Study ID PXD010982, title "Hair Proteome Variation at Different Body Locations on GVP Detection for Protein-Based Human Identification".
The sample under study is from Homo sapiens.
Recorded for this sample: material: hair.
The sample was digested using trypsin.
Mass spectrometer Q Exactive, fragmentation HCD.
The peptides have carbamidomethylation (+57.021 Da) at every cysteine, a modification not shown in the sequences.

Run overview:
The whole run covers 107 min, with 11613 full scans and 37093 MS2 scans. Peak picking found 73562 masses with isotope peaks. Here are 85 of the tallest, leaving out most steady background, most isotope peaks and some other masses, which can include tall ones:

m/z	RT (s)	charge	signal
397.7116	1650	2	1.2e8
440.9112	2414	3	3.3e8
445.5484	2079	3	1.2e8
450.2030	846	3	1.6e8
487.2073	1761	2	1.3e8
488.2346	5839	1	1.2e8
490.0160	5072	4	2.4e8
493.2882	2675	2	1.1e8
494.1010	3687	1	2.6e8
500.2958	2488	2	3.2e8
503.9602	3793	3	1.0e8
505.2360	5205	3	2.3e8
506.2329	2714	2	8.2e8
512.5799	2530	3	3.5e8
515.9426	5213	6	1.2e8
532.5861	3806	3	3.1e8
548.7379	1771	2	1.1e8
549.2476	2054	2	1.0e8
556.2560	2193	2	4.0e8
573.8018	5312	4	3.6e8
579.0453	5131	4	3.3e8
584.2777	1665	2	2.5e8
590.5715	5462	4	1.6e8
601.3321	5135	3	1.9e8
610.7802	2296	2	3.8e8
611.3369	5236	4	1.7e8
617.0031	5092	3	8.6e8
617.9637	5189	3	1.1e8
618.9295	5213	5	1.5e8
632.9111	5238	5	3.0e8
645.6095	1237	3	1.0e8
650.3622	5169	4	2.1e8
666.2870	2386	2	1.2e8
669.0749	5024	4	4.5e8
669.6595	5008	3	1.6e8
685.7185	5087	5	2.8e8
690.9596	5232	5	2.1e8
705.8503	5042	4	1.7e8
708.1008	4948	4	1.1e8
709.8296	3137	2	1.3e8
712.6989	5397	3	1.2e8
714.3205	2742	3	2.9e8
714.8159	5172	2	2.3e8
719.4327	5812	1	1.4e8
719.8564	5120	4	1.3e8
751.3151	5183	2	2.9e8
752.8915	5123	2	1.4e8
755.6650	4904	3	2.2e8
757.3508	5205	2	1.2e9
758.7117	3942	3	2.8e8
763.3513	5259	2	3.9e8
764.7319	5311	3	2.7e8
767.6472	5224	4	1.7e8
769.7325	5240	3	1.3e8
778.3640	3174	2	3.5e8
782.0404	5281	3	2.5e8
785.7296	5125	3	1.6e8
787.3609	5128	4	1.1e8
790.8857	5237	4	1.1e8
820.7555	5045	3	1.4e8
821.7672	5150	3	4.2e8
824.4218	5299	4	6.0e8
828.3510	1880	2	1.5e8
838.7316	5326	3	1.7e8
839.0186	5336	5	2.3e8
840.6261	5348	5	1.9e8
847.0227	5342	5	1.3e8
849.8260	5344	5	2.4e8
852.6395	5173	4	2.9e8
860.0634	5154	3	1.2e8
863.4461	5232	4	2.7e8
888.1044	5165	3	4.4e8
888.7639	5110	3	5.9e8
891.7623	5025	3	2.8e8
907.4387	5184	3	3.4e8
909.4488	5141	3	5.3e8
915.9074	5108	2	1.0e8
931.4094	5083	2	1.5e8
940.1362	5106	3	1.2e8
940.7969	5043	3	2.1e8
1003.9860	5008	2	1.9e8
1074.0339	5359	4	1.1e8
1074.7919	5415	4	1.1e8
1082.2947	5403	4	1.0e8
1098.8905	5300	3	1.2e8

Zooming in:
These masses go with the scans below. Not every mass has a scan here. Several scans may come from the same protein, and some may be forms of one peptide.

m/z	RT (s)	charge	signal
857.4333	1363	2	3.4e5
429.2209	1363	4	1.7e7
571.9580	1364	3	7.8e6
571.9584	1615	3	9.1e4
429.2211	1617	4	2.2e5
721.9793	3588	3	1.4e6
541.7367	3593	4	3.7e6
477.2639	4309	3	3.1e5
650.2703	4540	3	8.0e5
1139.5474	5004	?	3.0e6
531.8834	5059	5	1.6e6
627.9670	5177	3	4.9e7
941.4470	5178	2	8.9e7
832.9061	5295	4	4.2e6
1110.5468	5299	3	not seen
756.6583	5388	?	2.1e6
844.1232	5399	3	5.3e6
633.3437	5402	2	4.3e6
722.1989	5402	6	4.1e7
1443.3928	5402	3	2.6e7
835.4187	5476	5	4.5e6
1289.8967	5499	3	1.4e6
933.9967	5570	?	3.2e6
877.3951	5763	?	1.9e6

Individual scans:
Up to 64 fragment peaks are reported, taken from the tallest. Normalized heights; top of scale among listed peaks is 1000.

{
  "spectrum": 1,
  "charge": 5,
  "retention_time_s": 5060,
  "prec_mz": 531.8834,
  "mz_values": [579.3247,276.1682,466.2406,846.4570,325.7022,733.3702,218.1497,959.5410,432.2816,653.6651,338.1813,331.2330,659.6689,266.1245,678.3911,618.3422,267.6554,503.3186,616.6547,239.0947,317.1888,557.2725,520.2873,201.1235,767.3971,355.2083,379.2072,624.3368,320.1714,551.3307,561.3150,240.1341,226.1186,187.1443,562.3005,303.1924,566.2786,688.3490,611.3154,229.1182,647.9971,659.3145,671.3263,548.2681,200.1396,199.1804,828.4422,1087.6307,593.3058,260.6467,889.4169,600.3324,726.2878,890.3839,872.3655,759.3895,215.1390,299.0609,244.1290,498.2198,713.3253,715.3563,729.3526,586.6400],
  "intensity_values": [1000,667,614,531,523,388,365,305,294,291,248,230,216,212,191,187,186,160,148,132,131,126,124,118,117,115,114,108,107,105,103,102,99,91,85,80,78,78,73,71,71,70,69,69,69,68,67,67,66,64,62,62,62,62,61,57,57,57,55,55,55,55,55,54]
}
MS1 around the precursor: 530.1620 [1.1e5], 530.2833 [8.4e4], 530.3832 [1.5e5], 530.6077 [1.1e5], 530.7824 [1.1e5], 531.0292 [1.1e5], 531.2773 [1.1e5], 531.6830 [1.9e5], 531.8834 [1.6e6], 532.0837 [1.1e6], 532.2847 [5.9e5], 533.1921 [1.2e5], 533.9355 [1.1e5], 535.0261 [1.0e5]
What each peak is:
m/z 218.1497: y2
m/z 331.2330: y3
m/z 432.2816: y4
m/z 503.3186: y5
m/z 618.3422: y6
m/z 733.3702: y7
m/z 846.4570: y8
m/z 959.5410: y9
m/z 1087.6307: y10
m/z 767.3971: y14^2+
m/z 616.6547: y17^3+
m/z 659.6689: y18^3+
m/z 201.1235: b2
m/z 338.1813: b3
m/z 466.2406: b4
m/z 579.3247: b5
m/z 678.3911: b6
m/z 200.1396: y2-18
m/z 600.3324: y6-18
m/z 715.3563: y7-18
m/z 828.4422: y8-18
m/z 320.1714: b3-18
m/z 561.3150: b5-18
m/z 562.3005: b5-17
m/z 551.3307: a5
m/z 187.1443: int TL-28
m/z 215.1390: int TL
m/z 229.1182: int VE
m/z 244.1290: int DK
m/z 266.1245: int HQ
m/z 379.2072: int LHQ
Proposed peptide: SLHQLVEADKCGTQKLLDDATLAK with an M+1 precursor
Reliability: 0.99
Protein: Keratin, type I cuticular Ha7 (KRT37, O76014) (or a close relative)

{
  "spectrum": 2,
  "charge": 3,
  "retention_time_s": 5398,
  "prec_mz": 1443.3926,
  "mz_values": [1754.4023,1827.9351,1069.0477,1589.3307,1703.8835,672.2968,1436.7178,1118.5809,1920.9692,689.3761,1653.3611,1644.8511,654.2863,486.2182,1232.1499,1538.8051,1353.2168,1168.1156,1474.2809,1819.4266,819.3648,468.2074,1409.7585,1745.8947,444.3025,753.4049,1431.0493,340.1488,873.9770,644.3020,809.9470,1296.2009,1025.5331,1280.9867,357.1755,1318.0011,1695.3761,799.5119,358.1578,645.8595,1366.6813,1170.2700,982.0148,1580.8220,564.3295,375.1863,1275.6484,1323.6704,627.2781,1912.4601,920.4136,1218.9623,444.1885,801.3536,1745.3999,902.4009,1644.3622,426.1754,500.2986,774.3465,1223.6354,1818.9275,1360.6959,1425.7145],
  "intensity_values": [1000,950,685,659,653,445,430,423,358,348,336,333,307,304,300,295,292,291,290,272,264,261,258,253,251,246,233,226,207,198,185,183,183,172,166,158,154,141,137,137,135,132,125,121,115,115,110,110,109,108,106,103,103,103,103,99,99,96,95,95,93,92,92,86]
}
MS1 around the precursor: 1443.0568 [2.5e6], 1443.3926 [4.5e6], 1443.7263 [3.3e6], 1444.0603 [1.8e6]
What each peak is:
m/z 444.3025: y3
m/z 799.5119: y6
m/z 500.2986: y8^2+
m/z 564.3295: y9^2+
m/z 645.8595: y10^2+
m/z 689.3761: y11^2+
m/z 753.4049: y12^2+
m/z 809.9470: y13^2+
m/z 873.9770: y14^2+
m/z 982.0148: y16^2+
m/z 1025.5331: y17^2+
m/z 1069.0477: y18^2+
m/z 1118.5809: y19^2+
m/z 1168.1156: y20^2+
m/z 1232.1499: y21^2+
m/z 1296.2009: y22^2+
m/z 1353.2168: y23^2+
m/z 1409.7585: y24^2+
m/z 1474.2809: y25^2+
m/z 1538.8051: y26^2+
m/z 1589.3307: y27^2+
m/z 1653.3611: y28^2+
m/z 1703.8835: y29^2+
m/z 1754.4023: y30^2+
m/z 1827.9351: y31^2+
m/z 1920.9692: y32^2+
m/z 1323.6704: y33^3+
m/z 1366.6813: y34^3+
m/z 358.1578: b3
m/z 486.2182: b4
m/z 672.2968: b5
m/z 819.3648: b6
m/z 920.4136: b7
m/z 1223.6354: y21-17^2+
m/z 1580.8220: y27-17^2+
m/z 1644.3622: y28-18^2+
m/z 1644.8511: y28-17^2+
m/z 1695.3761: y29-17^2+
m/z 1745.3999: y30-18^2+
m/z 1745.8947: y30-17^2+
m/z 1818.9275: y31-18^2+
m/z 1819.4266: y31-17^2+
m/z 1912.4601: y32-17^2+
m/z 340.1488: b3-18
m/z 468.2074: b4-18
m/z 654.2863: b5-18
m/z 801.3536: b6-18
m/z 902.4009: b7-18
m/z 644.3020: a5
m/z 1436.7178: p-18^3+
m/z 357.1755: int VEQ
m/z 426.1754: int EQW-18
m/z 444.1885: int EQW
Proposed peptide: EVEQWFTTQTEELNKQVVSSSEQLQSYQAEIIELRR with an M+2 precursor
Reliability: 0.99
Protein: Keratin, type I cuticular Ha1 (KRT31, Q15323) (or a close relative)

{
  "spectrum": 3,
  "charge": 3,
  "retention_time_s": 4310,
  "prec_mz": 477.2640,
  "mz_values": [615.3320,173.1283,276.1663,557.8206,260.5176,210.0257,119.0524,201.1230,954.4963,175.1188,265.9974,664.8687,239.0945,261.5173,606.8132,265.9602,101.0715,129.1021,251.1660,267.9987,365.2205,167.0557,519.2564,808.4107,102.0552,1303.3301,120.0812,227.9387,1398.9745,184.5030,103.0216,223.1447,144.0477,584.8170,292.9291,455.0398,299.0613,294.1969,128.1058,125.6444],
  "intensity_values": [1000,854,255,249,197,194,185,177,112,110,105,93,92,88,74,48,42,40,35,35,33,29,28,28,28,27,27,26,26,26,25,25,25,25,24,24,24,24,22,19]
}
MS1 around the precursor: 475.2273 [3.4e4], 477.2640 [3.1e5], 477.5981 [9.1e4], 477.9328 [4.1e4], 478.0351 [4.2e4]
What each peak is:
m/z 175.1188: y1
m/z 276.1663: y2
m/z 519.2564: y4
m/z 557.8206: y9^2+
m/z 615.3320: y10^2+
m/z 664.8687: y11^2+
m/z 201.1230: b2
m/z 606.8132: y10-17^2+
m/z 173.1283: a2
m/z 102.0552: Imm-E
Proposed peptide: TVDLNRVLNETR
Reliability: 0.99
Protein: Keratin, type I cuticular Ha1 (KRT31, Q15323) (or a close relative)

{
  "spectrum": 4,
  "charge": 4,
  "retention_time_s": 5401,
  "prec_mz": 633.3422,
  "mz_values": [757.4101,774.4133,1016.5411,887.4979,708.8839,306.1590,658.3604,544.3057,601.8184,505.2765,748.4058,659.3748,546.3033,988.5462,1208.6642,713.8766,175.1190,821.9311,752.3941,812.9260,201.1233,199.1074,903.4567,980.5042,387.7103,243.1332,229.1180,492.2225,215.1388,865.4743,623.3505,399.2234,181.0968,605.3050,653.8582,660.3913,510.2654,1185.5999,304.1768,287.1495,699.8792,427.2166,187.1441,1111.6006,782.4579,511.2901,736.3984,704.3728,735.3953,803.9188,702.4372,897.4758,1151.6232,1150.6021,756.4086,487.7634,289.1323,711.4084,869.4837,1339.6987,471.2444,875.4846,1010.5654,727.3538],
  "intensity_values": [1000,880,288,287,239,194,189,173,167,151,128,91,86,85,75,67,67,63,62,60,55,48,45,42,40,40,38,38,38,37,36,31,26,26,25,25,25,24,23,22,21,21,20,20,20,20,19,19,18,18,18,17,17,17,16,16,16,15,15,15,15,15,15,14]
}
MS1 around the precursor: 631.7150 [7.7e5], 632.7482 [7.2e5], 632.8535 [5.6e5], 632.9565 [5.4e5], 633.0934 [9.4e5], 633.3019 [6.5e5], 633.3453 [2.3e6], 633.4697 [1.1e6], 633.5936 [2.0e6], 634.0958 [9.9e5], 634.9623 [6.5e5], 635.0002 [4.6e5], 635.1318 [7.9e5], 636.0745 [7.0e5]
What each peak is:
m/z 175.1190: y1
m/z 306.1590: y2
m/z 492.2225: y4
m/z 605.3050: y5
m/z 704.3728: y6
m/z 487.7634: y8^2+
m/z 544.3057: y9^2+
m/z 601.8184: y10^2+
m/z 658.3604: y11^2+
m/z 708.8839: y12^2+
m/z 757.4101: y13^2+
m/z 505.2765: y13^3+
m/z 821.9311: y14^2+
m/z 304.1768: b2
m/z 546.3033: b4
m/z 774.4133: b6
m/z 387.7103: b6^2+
m/z 887.4979: b7
m/z 1016.5411: b8
m/z 289.1323: y2-17
m/z 1185.5999: y10-17
m/z 699.8792: y12-18^2+
m/z 748.4058: y13-18^2+
m/z 812.9260: y14-18^2+
m/z 287.1495: b2-17
m/z 756.4086: b6-18
m/z 869.4837: b7-18
m/z 1010.5654: b17-18^2+
m/z 988.5462: a8
m/z 181.0968: int PT-18
m/z 187.1441: int TI-28
m/z 199.1074: int PT
m/z 201.1233: int LD-28
m/z 215.1388: int TI
m/z 229.1180: int LD
m/z 243.1332: int IE
m/z 399.2234: int VLGE
m/z 427.2166: int PTID
m/z 471.2444: int IELD
Proposed peptide: FRIELDIEPTIDLNRVLGEMR with an M+1 precursor
Reliability: 0.99
Protein: Keratin, type I cuticular Ha7 (KRT37, O76014) (or a close relative)

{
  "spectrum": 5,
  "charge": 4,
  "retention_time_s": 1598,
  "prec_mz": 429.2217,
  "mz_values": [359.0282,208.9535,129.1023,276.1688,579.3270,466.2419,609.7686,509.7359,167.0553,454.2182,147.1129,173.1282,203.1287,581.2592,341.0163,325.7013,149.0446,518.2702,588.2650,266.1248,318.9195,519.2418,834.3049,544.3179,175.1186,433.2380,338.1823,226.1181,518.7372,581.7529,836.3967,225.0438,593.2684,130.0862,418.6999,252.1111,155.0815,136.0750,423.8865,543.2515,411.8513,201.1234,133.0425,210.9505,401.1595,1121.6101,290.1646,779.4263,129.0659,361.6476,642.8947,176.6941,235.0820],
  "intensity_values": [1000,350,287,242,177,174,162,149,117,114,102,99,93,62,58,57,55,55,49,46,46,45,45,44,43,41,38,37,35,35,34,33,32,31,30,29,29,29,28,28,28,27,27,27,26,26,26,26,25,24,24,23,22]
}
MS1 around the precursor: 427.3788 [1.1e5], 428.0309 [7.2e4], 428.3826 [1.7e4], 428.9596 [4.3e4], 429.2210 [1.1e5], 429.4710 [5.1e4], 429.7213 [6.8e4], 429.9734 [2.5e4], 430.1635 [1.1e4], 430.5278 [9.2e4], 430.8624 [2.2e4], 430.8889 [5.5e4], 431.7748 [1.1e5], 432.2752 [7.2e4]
What each peak is:
m/z 147.1129: y1
m/z 433.2380: y4
m/z 593.2684: y5
m/z 836.3967: y7
m/z 418.6999: y7^2+
m/z 454.2182: y8^2+
m/z 518.7372: y9^2+
m/z 201.1234: b2
m/z 338.1823: b3
m/z 466.2419: b4
m/z 579.3270: b5
m/z 290.1646: b5^2+
m/z 1121.6101: b10
m/z 129.1023: y1-18
m/z 130.0862: y1-17
m/z 509.7359: y9-18^2+
m/z 173.1282: a2
m/z 133.0425: Imm-C(cam)
m/z 519.2418: y9^2+ 13C
Proposed peptide: SLHQLVEADKCGTQK
Reliability: 0.99
Protein: Keratin, type I cuticular Ha7 (KRT37, O76014) (or a close relative)

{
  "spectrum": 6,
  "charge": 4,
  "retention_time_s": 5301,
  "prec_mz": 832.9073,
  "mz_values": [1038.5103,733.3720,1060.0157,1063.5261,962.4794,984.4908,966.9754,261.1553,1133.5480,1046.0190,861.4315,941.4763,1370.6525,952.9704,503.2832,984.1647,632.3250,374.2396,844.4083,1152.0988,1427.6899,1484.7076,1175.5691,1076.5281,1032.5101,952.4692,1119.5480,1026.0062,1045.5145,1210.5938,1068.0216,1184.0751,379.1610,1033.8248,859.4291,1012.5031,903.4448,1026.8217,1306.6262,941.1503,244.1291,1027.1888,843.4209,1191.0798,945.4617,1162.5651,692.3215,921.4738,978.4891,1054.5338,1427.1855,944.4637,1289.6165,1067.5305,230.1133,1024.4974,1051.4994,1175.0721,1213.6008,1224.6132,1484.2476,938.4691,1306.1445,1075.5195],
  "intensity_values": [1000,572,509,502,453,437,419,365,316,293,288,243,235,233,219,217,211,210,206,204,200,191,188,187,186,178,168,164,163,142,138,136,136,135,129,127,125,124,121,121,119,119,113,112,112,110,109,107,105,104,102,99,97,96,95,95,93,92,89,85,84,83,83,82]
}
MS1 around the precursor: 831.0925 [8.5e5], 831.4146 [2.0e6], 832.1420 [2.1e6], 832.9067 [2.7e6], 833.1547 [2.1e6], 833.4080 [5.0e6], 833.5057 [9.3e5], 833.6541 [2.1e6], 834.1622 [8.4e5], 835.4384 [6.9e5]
What each peak is:
m/z 261.1553: y2
m/z 374.2396: y3
m/z 503.2832: y4
m/z 632.3250: y5
m/z 733.3720: y6
m/z 861.4315: y7
m/z 962.4794: y8
m/z 1063.5261: y9
m/z 1210.5938: y10
m/z 941.1503: y23^3+
m/z 984.1647: y24^3+
m/z 1038.5103: y25^3+
m/z 379.1610: b3
m/z 692.3215: b6
m/z 966.9754: b16^2+
m/z 1060.0157: b17^2+
m/z 1133.5480: b18^2+
m/z 1184.0751: b19^2+
m/z 244.1291: y2-17
m/z 843.4209: y7-18
m/z 844.4083: y7-17
m/z 944.4637: y8-18
m/z 1045.5145: y9-18
m/z 1051.4994: b17-17^2+
m/z 1175.0721: b19-18^2+
m/z 1175.5691: b19-17^2+
m/z 1289.6165: b21-18^2+
m/z 230.1133: int TQ
m/z 941.4763: y23^3+ 13C
m/z 945.4617: y8-18 13C
m/z 984.4908: y24^3+ 13C
Proposed peptide: SQYEALVETNRREVEQWFTTQTEELNK
Reliability: 0.99
Protein: Keratin, type I cuticular Ha1 (KRT31, Q15323) (or a close relative)

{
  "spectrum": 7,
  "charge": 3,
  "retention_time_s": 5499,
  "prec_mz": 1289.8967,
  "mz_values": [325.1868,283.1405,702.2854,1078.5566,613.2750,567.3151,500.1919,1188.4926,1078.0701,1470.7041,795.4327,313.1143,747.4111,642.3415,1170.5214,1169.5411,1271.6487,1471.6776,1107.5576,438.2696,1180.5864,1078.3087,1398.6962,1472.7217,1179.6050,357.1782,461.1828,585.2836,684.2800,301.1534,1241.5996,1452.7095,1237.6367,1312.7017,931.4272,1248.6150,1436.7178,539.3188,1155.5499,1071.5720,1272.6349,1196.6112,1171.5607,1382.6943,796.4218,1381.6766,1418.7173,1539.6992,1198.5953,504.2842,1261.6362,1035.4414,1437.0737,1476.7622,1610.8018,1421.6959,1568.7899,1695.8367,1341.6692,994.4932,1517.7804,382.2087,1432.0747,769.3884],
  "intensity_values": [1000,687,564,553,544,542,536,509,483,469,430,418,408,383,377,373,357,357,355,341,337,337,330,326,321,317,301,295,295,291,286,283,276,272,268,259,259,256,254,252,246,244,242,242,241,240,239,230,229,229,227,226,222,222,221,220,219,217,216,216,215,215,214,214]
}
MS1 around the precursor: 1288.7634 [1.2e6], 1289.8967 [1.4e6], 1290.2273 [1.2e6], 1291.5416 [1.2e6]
What each peak is: none made
Proposed peptide: no reliable match

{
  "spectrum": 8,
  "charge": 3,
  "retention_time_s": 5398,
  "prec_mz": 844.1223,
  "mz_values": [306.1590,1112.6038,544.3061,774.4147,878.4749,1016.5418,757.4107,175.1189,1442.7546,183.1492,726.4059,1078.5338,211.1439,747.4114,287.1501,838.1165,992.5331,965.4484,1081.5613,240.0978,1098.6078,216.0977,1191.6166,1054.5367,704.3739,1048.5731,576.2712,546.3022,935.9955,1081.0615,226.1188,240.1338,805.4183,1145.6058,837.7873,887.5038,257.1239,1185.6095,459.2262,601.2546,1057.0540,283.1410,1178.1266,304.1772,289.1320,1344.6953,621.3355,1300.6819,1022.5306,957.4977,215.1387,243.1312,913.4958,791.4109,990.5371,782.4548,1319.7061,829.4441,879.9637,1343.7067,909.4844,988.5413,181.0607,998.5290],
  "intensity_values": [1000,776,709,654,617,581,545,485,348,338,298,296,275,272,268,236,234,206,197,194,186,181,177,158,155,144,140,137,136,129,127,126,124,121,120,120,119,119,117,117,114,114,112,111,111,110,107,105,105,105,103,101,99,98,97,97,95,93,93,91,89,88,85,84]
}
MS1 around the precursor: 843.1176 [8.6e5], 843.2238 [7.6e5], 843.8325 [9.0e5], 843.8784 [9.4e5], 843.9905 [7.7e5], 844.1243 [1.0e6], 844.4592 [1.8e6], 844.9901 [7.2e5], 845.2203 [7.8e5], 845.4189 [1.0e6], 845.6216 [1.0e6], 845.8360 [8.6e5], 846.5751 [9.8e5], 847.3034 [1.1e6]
What each peak is:
m/z 175.1189: y1
m/z 306.1590: y2
m/z 704.3739: y6
m/z 544.3061: y9^2+
m/z 757.4107: y13^2+
m/z 878.4749: y15^2+
m/z 935.9955: y16^2+
m/z 992.5331: y17^2+
m/z 1057.0540: y18^2+
m/z 304.1772: b2
m/z 546.3022: b4
m/z 774.4147: b6
m/z 887.5038: b7
m/z 1016.5418: b8
m/z 1442.7546: b12
m/z 913.4958: b15^2+
m/z 1112.6038: b19^2+
m/z 1178.1266: b20^2+
m/z 289.1320: y2-17
m/z 957.4977: y8-17
m/z 1185.6095: y10-17
m/z 287.1501: b2-17
m/z 998.5290: b8-18
m/z 988.5413: a8
m/z 837.7873: p-18^3+
m/z 838.1165: p-17^3+
m/z 215.1387: int TI
Proposed peptide: FRIELDIEPTIDLNRVLGEMR with an M+1 precursor
Reliability: 0.99
Protein: Keratin, type I cuticular Ha7 (KRT37, O76014) (or a close relative)

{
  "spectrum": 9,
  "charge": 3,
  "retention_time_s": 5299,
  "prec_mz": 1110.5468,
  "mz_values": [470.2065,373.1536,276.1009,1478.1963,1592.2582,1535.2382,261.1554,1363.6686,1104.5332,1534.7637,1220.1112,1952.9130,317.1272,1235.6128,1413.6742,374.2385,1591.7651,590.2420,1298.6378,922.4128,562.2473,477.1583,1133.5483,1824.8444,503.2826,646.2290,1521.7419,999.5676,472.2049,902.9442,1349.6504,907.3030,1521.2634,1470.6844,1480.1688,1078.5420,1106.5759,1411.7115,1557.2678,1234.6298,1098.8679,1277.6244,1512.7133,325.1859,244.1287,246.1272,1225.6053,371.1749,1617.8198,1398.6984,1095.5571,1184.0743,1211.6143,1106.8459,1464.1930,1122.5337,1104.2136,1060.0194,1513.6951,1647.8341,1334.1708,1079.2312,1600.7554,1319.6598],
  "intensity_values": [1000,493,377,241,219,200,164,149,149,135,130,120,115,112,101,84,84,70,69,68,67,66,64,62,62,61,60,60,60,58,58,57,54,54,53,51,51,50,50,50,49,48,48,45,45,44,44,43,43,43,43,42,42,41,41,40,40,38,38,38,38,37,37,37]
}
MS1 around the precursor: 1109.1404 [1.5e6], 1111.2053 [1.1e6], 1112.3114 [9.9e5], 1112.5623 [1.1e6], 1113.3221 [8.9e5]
What each peak is:
m/z 261.1554: y2
m/z 374.2385: y3
m/z 503.2826: y4
m/z 1557.2678: y25^2+
m/z 902.9442: b15^2+
m/z 1060.0194: b17^2+
m/z 1133.5483: b18^2+
m/z 1184.0743: b19^2+
m/z 1298.6378: b21^2+
m/z 1413.6742: b23^2+
m/z 1478.1963: b24^2+
m/z 1591.7651: b26^2+
m/z 244.1287: y2-17
m/z 1225.6053: b20-18^2+
m/z 1104.2136: p-18^3+
m/z 1104.5332: p-17^3+
m/z 1592.2582: b26^2+ 13C
Proposed peptide: SQYEALVETNRREVEQWFTTQTEELNK with an M+1 precursor
Reliability: 0.90
Protein: Keratin, type I cuticular Ha1 (KRT31, Q15323) (or a close relative)

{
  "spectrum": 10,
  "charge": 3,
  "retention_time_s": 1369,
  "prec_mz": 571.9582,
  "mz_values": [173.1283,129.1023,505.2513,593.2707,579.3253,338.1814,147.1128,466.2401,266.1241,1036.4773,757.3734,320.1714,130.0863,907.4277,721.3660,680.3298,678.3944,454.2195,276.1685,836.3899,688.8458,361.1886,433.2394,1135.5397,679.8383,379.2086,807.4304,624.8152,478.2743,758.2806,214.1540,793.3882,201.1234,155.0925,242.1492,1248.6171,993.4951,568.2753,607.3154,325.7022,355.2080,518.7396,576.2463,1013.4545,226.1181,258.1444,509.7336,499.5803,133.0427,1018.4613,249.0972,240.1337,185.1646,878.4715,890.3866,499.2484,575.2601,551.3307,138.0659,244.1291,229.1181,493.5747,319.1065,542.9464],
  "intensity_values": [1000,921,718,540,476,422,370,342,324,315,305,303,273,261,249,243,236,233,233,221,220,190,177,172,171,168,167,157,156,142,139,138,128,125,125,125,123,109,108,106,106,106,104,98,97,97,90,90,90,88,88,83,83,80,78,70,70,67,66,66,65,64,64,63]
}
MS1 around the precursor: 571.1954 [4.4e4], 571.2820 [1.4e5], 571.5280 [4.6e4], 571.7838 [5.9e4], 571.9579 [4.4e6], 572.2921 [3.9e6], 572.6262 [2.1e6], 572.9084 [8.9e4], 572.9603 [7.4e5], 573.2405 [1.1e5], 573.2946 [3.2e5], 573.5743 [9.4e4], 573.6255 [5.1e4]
The same neutral mass as scan 5, in a different charge state, but 4 min earlier. Shared peaks include that scan's b4, b5, y1, y4, y5, y7, y8^2+ and y9^2+.
What each peak is:
m/z 147.1128: y1
m/z 433.2394: y4
m/z 593.2707: y5
m/z 721.3660: y6
m/z 361.1886: y6^2+
m/z 836.3899: y7
m/z 907.4277: y8
m/z 454.2195: y8^2+
m/z 1036.4773: y9
m/z 518.7396: y9^2+
m/z 1135.5397: y10
m/z 568.2753: y10^2+
m/z 1248.6171: y11
m/z 624.8152: y11^2+
m/z 688.8458: y12^2+
m/z 757.3734: y13^2+
m/z 505.2513: y13^3+
m/z 542.9464: y14^3+
m/z 201.1234: b2
m/z 338.1814: b3
m/z 466.2401: b4
m/z 579.3253: b5
m/z 678.3944: b6
m/z 807.4304: b7
m/z 878.4715: b8
m/z 993.4951: b9
m/z 129.1023: y1-18
m/z 130.0863: y1-17
m/z 258.1444: y2-17
m/z 575.2601: y5-18
m/z 576.2463: y5-17
m/z 1018.4613: y9-18
m/z 509.7336: y9-18^2+
m/z 679.8383: y12-18^2+
m/z 680.3298: y12-17^2+
m/z 320.1714: b3-18
m/z 173.1283: a2
m/z 551.3307: a5
m/z 214.1540: int QL-28
m/z 229.1181: int VE
m/z 242.1492: int QL
m/z 244.1291: int DK
m/z 266.1241: int HQ
m/z 319.1065: int CGT
m/z 379.2086: int LHQ
m/z 478.2743: int HQLV
m/z 133.0427: Imm-C(cam)
Proposed peptide: SLHQLVEADKCGTQK
Reliability: 0.99
Protein: Keratin, type I cuticular Ha7 (KRT37, O76014) (or a close relative)

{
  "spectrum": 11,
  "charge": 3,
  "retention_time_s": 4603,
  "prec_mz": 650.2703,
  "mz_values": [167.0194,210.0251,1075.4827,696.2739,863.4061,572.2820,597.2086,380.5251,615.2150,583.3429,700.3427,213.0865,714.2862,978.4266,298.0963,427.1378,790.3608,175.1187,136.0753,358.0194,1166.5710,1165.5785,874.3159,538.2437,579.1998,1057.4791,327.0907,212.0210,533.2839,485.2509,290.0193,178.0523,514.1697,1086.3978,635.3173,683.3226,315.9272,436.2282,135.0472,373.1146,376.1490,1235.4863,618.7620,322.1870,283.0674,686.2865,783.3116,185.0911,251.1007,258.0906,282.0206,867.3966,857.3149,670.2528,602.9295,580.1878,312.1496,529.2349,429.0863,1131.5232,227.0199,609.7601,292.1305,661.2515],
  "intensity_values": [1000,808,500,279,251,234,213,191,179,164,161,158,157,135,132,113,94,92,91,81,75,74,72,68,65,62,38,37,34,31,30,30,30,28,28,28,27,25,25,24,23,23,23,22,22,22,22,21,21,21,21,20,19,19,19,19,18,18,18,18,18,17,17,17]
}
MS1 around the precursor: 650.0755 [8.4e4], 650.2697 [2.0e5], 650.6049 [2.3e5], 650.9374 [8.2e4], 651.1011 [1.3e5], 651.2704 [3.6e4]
What each peak is:
m/z 175.1187: y1
m/z 322.1870: y2
m/z 485.2509: y3
m/z 572.2820: y4
m/z 700.3427: y5
m/z 863.4061: y6
m/z 978.4266: y7
m/z 1075.4827: y8
m/z 538.2437: y8^2+
m/z 298.0963: b2
m/z 427.1378: b3
m/z 514.1697: b4
m/z 615.2150: b5
m/z 714.2862: b6
m/z 874.3159: b7
m/z 1086.3978: b9
m/z 1057.4791: y8-18
m/z 529.2349: y8-18^2+
m/z 597.2086: b5-18
m/z 696.2739: b6-18
m/z 686.2865: a6
m/z 185.0911: int PD-28
m/z 213.0865: int PD
m/z 251.1007: int SY
m/z 258.0906: int CP
m/z 292.1305: int YQ
m/z 373.1146: int CPD
m/z 376.1490: int PDY
m/z 136.0753: Imm-Y
Proposed peptide: CHESTVCPDYQSYFR
Reliability: 0.99
Protein: Keratin, type I cuticular Ha7 (KRT37, O76014) (or a close relative)

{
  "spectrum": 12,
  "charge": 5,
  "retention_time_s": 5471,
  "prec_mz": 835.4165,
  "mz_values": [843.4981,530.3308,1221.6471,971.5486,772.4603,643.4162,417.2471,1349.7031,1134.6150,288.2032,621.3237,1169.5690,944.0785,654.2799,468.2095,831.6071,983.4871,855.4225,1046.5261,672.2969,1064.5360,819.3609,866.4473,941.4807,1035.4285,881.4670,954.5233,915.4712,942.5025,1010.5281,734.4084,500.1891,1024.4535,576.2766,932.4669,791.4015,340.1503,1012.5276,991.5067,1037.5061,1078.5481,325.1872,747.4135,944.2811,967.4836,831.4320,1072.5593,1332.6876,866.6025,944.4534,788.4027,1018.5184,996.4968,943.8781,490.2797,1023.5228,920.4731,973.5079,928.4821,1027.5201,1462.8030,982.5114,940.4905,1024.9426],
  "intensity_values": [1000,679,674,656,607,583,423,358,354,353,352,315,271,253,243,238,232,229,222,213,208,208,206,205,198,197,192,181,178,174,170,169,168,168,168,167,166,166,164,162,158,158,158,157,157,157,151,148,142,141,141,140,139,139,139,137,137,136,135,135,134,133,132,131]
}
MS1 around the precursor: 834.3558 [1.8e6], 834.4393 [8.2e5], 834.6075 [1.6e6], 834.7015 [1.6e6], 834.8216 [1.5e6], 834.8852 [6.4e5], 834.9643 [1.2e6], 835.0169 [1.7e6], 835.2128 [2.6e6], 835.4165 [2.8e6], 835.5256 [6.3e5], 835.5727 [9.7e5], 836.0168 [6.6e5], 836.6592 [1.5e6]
What each peak is:
m/z 288.2032: y2
m/z 417.2471: y3
m/z 530.3308: y4
m/z 643.4162: y5
m/z 772.4603: y6
m/z 843.4981: y7
m/z 971.5486: y8
m/z 1134.6150: y9
m/z 1221.6471: y10
m/z 1349.7031: y11
m/z 1462.8030: y12
m/z 672.2969: b5
m/z 819.3609: b6
m/z 954.5233: y8-17
m/z 1332.6876: y11-17
m/z 340.1503: b3-18
m/z 468.2095: b4-18
m/z 654.2799: b5-18
m/z 1037.5061: b17-17^2+
Proposed peptide: EVEQWFTTQTEELNKQVVSSSEQLQSYQAEIIELR with an M+3 precursor
Reliability: 0.45
Competing matches: EVEQWFTTQTEELN(deam)KQVVSSSEQLQSYQAEIIELR with an M+2 precursor (confidence 0.25); EVEQWFTTQTEELNKQVVSSSEQ(deam)LQSYQAEIIELR with an M+2 precursor (confidence 0.05); EVEQWFTTQ(deam)TEELNKQVVSSSEQLQSYQAEIIELR with an M+2 precursor (confidence 0.05)
Protein: Keratin, type I cuticular Ha1 (KRT31, Q15323) (or a close relative)

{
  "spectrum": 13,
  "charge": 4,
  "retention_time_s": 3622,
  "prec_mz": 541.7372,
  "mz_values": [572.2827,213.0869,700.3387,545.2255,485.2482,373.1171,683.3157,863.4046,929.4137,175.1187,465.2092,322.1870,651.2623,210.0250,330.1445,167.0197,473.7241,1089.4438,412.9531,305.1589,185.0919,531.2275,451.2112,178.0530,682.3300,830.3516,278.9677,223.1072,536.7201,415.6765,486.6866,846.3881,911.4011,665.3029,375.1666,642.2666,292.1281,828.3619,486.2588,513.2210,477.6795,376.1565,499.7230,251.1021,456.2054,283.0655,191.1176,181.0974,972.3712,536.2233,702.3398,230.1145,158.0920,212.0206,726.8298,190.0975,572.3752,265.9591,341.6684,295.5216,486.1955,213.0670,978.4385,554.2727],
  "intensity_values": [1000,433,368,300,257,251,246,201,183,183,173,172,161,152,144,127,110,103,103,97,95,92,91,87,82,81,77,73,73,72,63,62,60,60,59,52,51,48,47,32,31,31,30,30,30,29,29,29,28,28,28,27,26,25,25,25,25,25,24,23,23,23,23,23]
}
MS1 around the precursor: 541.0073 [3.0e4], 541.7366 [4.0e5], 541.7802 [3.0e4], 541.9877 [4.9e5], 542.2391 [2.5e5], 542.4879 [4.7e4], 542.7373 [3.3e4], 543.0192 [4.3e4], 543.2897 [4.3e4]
Compared with scan 11, the neutral mass is about 215.13 Da heavier. The peaks in common include scan 11's y1, y2, y3, y4, y5, y6 and y7. Shifted by that mass: that scan's b2 to 513.2210 (b4 here), b3 to 642.2666 (b5 here), b5 to 830.3516 (b7 here), b6 to 929.4137 (b8 here), b7 to 1089.4438 (b9 here).
What each peak is:
m/z 175.1187: y1
m/z 322.1870: y2
m/z 485.2482: y3
m/z 572.2827: y4
m/z 700.3387: y5
m/z 863.4046: y6
m/z 978.4385: y7
m/z 513.2210: b4
m/z 642.2666: b5
m/z 830.3516: b7
m/z 415.6765: b7^2+
m/z 929.4137: b8
m/z 465.2092: b8^2+
m/z 1089.4438: b9
m/z 545.2255: b9^2+
m/z 651.2623: b11^2+
m/z 158.0920: y1-17
m/z 305.1589: y2-17
m/z 554.2727: y4-18
m/z 682.3300: y5-18
m/z 683.3157: y5-17
m/z 341.6684: y5-18^2+
m/z 911.4011: b8-18
m/z 456.2054: b8-18^2+
m/z 536.2233: b9-18^2+
m/z 185.0919: int PD-28
m/z 213.0869: int PD
m/z 223.1072: int SY-28
m/z 251.1021: int SY
m/z 292.1281: int YQ
m/z 373.1171: int CPD
Proposed peptide: SKCHESTVCPDYQSYFR
Reliability: 0.99
Protein: Keratin, type I cuticular Ha7 (KRT37, O76014) (or a close relative)

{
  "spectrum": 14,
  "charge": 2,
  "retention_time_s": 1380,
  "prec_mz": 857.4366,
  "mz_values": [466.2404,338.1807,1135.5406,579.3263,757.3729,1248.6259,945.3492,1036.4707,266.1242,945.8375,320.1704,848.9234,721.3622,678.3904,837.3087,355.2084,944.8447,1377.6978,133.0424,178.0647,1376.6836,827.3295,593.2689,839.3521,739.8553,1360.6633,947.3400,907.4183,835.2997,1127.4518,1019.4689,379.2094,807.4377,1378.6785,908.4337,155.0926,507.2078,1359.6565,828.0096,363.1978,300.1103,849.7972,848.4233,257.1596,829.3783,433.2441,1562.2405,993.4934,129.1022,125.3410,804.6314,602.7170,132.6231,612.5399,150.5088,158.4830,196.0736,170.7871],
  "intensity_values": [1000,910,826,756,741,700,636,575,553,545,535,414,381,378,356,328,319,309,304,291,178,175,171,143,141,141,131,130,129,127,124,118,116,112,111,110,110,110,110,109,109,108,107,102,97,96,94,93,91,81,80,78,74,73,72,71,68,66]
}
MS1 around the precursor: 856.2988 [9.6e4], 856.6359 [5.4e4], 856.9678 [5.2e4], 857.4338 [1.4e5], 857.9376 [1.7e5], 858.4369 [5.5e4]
The same neutral mass as scan 5, at another charge, but 4 min earlier. The peaks in common include that scan's b3, b4, b5, y4 and y5.
What each peak is:
m/z 433.2441: y4
m/z 593.2689: y5
m/z 721.3622: y6
m/z 907.4183: y8
m/z 1036.4707: y9
m/z 1135.5406: y10
m/z 1248.6259: y11
m/z 1376.6836: y12
m/z 757.3729: y13^2+
m/z 338.1807: b3
m/z 466.2404: b4
m/z 579.3263: b5
m/z 678.3904: b6
m/z 807.4377: b7
m/z 993.4934: b9
m/z 129.1022: y1-18
m/z 257.1596: y2-18
m/z 1359.6565: y12-17
m/z 320.1704: b3-18
m/z 848.4233: p-18^2+
m/z 848.9234: p-17^2+
m/z 266.1242: int HQ
m/z 379.2094: int LHQ
m/z 133.0424: Imm-C(cam)
m/z 1360.6633: y12-17 13C
Proposed peptide: SLHQLVEADKCGTQK
Reliability: 0.99
Protein: Keratin, type I cuticular Ha7 (KRT37, O76014) (or a close relative)

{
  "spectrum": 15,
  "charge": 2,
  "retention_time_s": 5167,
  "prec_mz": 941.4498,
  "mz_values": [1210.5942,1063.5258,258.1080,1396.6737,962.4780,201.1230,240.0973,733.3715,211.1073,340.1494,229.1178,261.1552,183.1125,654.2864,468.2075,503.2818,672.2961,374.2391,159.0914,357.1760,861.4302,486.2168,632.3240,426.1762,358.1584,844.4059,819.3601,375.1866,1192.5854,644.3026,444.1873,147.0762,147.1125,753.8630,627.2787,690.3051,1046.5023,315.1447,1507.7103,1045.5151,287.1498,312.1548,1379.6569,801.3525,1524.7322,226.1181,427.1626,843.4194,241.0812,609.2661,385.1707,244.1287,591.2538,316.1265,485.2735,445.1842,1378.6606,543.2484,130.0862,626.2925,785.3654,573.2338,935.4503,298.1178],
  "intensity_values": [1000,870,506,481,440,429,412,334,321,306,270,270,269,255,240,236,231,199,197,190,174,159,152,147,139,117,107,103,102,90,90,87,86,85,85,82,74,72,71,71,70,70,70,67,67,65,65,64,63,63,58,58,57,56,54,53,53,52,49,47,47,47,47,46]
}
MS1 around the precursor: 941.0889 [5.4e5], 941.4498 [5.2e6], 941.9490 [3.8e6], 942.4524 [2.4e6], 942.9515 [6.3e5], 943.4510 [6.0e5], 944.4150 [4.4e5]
Relative to scan 6, this peptide measures about 1446.72 Da lighter. Shared peaks include scan 6's y3, y4, y5, y6, y7, y8, y9 and y10.
What each peak is:
m/z 147.1125: y1
m/z 261.1552: y2
m/z 374.2391: y3
m/z 503.2818: y4
m/z 632.3240: y5
m/z 733.3715: y6
m/z 861.4302: y7
m/z 962.4780: y8
m/z 1063.5258: y9
m/z 1210.5942: y10
m/z 1396.6737: y11
m/z 1524.7322: y12
m/z 229.1178: b2
m/z 358.1584: b3
m/z 486.2168: b4
m/z 672.2961: b5
m/z 819.3601: b6
m/z 130.0862: y1-17
m/z 244.1287: y2-17
m/z 485.2735: y4-18
m/z 843.4194: y7-18
m/z 844.4059: y7-17
m/z 1045.5151: y9-18
m/z 1046.5023: y9-17
m/z 1192.5854: y10-18
m/z 1378.6606: y11-18
m/z 1379.6569: y11-17
m/z 1507.7103: y12-17
m/z 753.8630: y12-18^2+
m/z 211.1073: b2-18
m/z 340.1494: b3-18
m/z 468.2075: b4-18
m/z 654.2864: b5-18
m/z 801.3525: b6-18
m/z 201.1230: a2
m/z 644.3026: a5
m/z 240.0973: int EQ-18
m/z 258.1080: int EQ
m/z 287.1498: int QW-28
m/z 315.1447: int QW
m/z 357.1760: int VEQ
m/z 426.1762: int EQW-18
m/z 444.1873: int EQW
m/z 591.2538: int EQWF
m/z 159.0914: Imm-W
Proposed peptide: EVEQWFTTQTEELNK
Reliability: 0.99
Protein: Keratin, type I cuticular Ha1 (KRT31, Q15323) (or a close relative)

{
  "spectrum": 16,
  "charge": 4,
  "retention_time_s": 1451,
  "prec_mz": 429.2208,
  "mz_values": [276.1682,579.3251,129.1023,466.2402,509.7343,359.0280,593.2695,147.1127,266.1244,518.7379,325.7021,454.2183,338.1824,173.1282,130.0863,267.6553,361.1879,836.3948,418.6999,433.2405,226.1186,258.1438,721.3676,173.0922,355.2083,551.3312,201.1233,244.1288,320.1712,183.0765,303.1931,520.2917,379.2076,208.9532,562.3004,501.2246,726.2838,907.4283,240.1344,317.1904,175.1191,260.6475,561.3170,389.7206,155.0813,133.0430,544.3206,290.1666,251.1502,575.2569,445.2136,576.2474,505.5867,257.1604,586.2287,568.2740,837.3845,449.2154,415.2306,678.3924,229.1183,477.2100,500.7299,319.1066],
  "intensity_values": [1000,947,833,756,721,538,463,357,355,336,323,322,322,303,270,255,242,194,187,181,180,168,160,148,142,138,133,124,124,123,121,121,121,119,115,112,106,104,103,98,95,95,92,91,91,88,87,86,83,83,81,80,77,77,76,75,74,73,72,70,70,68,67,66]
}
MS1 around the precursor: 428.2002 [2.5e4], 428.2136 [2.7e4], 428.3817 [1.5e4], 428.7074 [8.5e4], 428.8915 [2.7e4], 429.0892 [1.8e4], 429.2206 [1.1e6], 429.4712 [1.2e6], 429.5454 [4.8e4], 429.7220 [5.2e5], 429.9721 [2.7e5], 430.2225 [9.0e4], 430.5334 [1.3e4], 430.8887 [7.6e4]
The same neutral mass as scan 10, at another charge. Shared peaks include that scan's y5, y6, y6^2+, y7, y8, y8^2+, y9^2+ and y10^2+.
What each peak is:
m/z 147.1127: y1
m/z 433.2405: y4
m/z 593.2695: y5
m/z 721.3676: y6
m/z 361.1879: y6^2+
m/z 836.3948: y7
m/z 418.6999: y7^2+
m/z 907.4283: y8
m/z 454.2183: y8^2+
m/z 518.7379: y9^2+
m/z 568.2740: y10^2+
m/z 201.1233: b2
m/z 338.1824: b3
m/z 466.2402: b4
m/z 579.3251: b5
m/z 290.1666: b5^2+
m/z 678.3924: b6
m/z 129.1023: y1-18
m/z 130.0863: y1-17
m/z 257.1604: y2-18
m/z 258.1438: y2-17
m/z 415.2306: y4-18
m/z 575.2569: y5-18
m/z 576.2474: y5-17
m/z 445.2136: y8-18^2+
m/z 509.7343: y9-18^2+
m/z 320.1712: b3-18
m/z 449.2154: b4-17
m/z 561.3170: b5-18
m/z 562.3004: b5-17
m/z 173.1282: a2
m/z 551.3312: a5
m/z 229.1183: int VE
m/z 244.1288: int DK
m/z 251.1502: int LH
m/z 266.1244: int HQ
m/z 319.1066: int CGT
m/z 379.2076: int LHQ
m/z 133.0430: Imm-C(cam)
Proposed peptide: SLHQLVEADKCGTQK
Reliability: 0.99
Protein: Keratin, type I cuticular Ha7 (KRT37, O76014) (or a close relative)

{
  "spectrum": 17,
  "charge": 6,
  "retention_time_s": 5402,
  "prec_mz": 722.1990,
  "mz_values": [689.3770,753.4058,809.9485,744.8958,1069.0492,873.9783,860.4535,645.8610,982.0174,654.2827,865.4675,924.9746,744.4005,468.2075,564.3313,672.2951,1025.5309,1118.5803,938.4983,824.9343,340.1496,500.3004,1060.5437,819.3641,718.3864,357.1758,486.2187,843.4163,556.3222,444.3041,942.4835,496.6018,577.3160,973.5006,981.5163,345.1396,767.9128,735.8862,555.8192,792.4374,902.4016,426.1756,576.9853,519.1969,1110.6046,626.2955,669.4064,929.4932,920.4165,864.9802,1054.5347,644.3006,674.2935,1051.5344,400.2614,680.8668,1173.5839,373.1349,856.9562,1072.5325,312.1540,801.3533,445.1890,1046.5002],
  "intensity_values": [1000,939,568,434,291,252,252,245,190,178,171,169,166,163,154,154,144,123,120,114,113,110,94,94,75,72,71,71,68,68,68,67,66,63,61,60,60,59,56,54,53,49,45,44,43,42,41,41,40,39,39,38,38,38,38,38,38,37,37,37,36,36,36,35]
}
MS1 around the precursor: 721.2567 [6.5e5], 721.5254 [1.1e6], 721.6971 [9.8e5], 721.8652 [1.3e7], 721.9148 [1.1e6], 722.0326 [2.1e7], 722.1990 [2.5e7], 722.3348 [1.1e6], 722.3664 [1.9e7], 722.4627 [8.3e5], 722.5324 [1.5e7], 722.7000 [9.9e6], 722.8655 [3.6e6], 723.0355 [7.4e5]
What each peak is:
m/z 444.3041: y3
m/z 400.2614: y6^2+
m/z 500.3004: y8^2+
m/z 564.3313: y9^2+
m/z 645.8610: y10^2+
m/z 689.3770: y11^2+
m/z 753.4058: y12^2+
m/z 809.9485: y13^2+
m/z 873.9783: y14^2+
m/z 938.4983: y15^2+
m/z 982.0174: y16^2+
m/z 1025.5309: y17^2+
m/z 1069.0492: y18^2+
m/z 1118.5803: y19^2+
m/z 486.2187: b4
m/z 672.2951: b5
m/z 819.3641: b6
m/z 920.4165: b7
m/z 556.3222: y4-17
m/z 669.4064: y5-17
m/z 555.8192: y9-17^2+
m/z 680.8668: y11-17^2+
m/z 744.4005: y12-18^2+
m/z 744.8958: y12-17^2+
m/z 864.9802: y14-18^2+
m/z 865.4675: y14-17^2+
m/z 929.4932: y15-18^2+
m/z 973.5006: y16-17^2+
m/z 340.1496: b3-18
m/z 468.2075: b4-18
m/z 654.2827: b5-18
m/z 801.3533: b6-18
m/z 902.4016: b7-18
m/z 644.3006: a5
m/z 345.1396: int SEQ
m/z 357.1758: int VEQ
Proposed peptide: EVEQWFTTQTEELNKQVVSSSEQLQSYQAEIIELRR with an M+2 precursor
Reliability: 0.80
Competing matches: EVEQWFTTQTEELN(deam)KQVVSSSEQLQSYQAEIIELRR with an M+1 precursor (confidence 0.10)
Protein: Keratin, type I cuticular Ha1 (KRT31, Q15323) (or a close relative)

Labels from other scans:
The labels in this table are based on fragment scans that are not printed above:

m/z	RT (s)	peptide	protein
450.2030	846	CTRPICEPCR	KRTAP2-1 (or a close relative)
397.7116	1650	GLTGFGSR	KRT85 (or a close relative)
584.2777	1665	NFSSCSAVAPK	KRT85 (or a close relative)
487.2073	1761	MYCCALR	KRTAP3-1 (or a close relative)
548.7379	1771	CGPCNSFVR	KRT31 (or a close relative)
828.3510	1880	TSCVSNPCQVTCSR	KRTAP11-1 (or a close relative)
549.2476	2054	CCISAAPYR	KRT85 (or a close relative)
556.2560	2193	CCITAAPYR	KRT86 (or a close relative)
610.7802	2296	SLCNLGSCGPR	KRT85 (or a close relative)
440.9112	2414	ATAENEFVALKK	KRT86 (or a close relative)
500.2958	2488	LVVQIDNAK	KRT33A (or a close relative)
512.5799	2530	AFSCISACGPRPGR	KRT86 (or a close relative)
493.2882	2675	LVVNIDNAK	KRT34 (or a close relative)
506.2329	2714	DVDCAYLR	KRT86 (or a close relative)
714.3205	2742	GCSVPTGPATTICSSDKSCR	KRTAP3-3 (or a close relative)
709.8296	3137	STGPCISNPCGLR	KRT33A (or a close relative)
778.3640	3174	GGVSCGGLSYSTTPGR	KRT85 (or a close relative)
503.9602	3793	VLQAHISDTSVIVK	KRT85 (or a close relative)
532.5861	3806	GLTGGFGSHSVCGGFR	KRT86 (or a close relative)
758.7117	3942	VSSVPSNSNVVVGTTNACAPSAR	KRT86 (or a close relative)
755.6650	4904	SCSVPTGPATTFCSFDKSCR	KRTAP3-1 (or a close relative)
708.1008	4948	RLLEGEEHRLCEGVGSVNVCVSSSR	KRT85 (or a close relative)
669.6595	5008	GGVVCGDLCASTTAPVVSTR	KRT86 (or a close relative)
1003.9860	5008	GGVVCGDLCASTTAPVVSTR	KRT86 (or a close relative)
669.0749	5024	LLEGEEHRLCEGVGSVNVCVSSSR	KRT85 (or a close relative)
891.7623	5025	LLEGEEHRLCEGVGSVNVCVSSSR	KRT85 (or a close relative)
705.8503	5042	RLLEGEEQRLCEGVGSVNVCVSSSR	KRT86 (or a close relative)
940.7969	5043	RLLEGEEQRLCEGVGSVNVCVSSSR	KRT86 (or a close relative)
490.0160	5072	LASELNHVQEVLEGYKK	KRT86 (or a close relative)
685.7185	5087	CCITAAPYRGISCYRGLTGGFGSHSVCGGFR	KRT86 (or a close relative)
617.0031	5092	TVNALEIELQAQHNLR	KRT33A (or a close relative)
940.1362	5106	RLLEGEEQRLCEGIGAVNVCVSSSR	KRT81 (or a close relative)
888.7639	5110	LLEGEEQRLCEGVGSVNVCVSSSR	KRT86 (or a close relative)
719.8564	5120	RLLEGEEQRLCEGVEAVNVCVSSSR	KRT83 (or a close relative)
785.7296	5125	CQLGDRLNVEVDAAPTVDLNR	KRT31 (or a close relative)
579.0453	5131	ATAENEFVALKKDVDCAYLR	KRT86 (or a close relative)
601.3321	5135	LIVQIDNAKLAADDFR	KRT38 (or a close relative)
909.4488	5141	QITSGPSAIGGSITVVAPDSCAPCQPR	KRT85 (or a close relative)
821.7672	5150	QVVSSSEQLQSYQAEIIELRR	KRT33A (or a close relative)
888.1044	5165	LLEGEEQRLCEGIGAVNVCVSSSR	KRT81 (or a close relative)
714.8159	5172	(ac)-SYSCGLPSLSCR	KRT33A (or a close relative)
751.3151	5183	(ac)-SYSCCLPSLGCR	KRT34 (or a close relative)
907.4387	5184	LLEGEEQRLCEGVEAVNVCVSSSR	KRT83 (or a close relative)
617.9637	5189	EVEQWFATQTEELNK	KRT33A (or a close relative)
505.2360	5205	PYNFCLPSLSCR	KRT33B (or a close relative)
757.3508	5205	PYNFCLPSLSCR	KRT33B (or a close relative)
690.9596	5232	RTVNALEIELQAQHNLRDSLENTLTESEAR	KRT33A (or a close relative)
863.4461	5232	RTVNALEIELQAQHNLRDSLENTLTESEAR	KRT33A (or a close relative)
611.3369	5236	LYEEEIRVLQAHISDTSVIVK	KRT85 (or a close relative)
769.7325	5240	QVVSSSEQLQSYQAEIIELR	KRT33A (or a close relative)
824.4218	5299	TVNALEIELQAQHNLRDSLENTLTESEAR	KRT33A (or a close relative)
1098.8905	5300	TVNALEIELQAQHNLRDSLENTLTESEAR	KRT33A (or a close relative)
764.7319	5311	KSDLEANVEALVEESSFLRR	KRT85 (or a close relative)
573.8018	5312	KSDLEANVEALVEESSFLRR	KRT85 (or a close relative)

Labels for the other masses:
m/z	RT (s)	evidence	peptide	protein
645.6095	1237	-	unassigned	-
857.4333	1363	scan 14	SLHQLVEADKCGTQK	KRT37 (or a close relative)
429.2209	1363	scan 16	SLHQLVEADKCGTQK	KRT37 (or a close relative)
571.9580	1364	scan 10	SLHQLVEADKCGTQK	KRT37 (or a close relative)
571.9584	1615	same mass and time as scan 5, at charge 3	SLHQLVEADKCGTQK	KRT37 (or a close relative)
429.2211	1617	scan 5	SLHQLVEADKCGTQK	KRT37 (or a close relative)
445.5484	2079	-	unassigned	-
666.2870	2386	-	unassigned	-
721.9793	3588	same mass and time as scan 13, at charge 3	SKCHESTVCPDYQSYFR	KRT37 (or a close relative)
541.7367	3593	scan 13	SKCHESTVCPDYQSYFR	KRT37 (or a close relative)
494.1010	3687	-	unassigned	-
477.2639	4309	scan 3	TVDLNRVLNETR	KRT31 (or a close relative)
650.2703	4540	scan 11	CHESTVCPDYQSYFR	KRT37 (or a close relative)
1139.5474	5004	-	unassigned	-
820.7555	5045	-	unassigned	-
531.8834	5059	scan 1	SLHQLVEADKCGTQKLLDDATLAK with an M+1 precursor	KRT37 (or a close relative)
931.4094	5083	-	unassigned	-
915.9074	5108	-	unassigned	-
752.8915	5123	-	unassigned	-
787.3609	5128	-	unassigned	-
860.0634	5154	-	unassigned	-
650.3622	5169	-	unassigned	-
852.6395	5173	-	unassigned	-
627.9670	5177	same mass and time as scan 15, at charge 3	EVEQWFTTQTEELNK	KRT31 (or a close relative)
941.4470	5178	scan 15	EVEQWFTTQTEELNK	KRT31 (or a close relative)
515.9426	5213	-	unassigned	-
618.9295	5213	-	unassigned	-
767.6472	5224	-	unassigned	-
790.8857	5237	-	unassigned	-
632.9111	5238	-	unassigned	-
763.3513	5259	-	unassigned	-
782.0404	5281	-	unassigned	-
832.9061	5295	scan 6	SQYEALVETNRREVEQWFTTQTEELNK	KRT31 (or a close relative)
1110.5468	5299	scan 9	SQYEALVETNRREVEQWFTTQTEELNK with an M+1 precursor	KRT31 (or a close relative)
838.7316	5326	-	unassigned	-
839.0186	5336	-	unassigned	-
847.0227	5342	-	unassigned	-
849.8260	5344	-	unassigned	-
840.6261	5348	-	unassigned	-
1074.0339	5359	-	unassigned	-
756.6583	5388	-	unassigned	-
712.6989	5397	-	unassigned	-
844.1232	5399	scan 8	FRIELDIEPTIDLNRVLGEMR with an M+1 precursor	KRT37 (or a close relative)
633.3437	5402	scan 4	FRIELDIEPTIDLNRVLGEMR with an M+1 precursor	KRT37 (or a close relative)
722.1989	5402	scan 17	EVEQWFTTQTEELNKQVVSSSEQLQSYQAEIIELRR with an M+2 precursor (uncertain)	KRT31 (or a close relative)
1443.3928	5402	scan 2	EVEQWFTTQTEELNKQVVSSSEQLQSYQAEIIELRR with an M+2 precursor	KRT31 (or a close relative)
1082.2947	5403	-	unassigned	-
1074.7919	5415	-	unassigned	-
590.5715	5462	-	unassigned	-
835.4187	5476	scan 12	EVEQWFTTQTEELNKQVVSSSEQLQSYQAEIIELR with an M+3 precursor (uncertain)	KRT31 (or a close relative)
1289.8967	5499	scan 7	unassigned	-
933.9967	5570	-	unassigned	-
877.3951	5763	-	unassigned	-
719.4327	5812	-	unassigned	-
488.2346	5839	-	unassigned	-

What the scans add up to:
- Scans 1, 4, 5, 8, 10, 11, 13, 14 and 16: 5 peptides of Keratin, type I cuticular Ha7 (KRT37, O76014). These scans cover residues 140-156, 198-221 and 257-277 of its 449 residues.
- Scans 2, 3, 6, 9, 12, 15 and 17: 5 peptides of Keratin, type I cuticular Ha1 (KRT31, Q15323). These scans cover residues 218-277 of its 416 residues.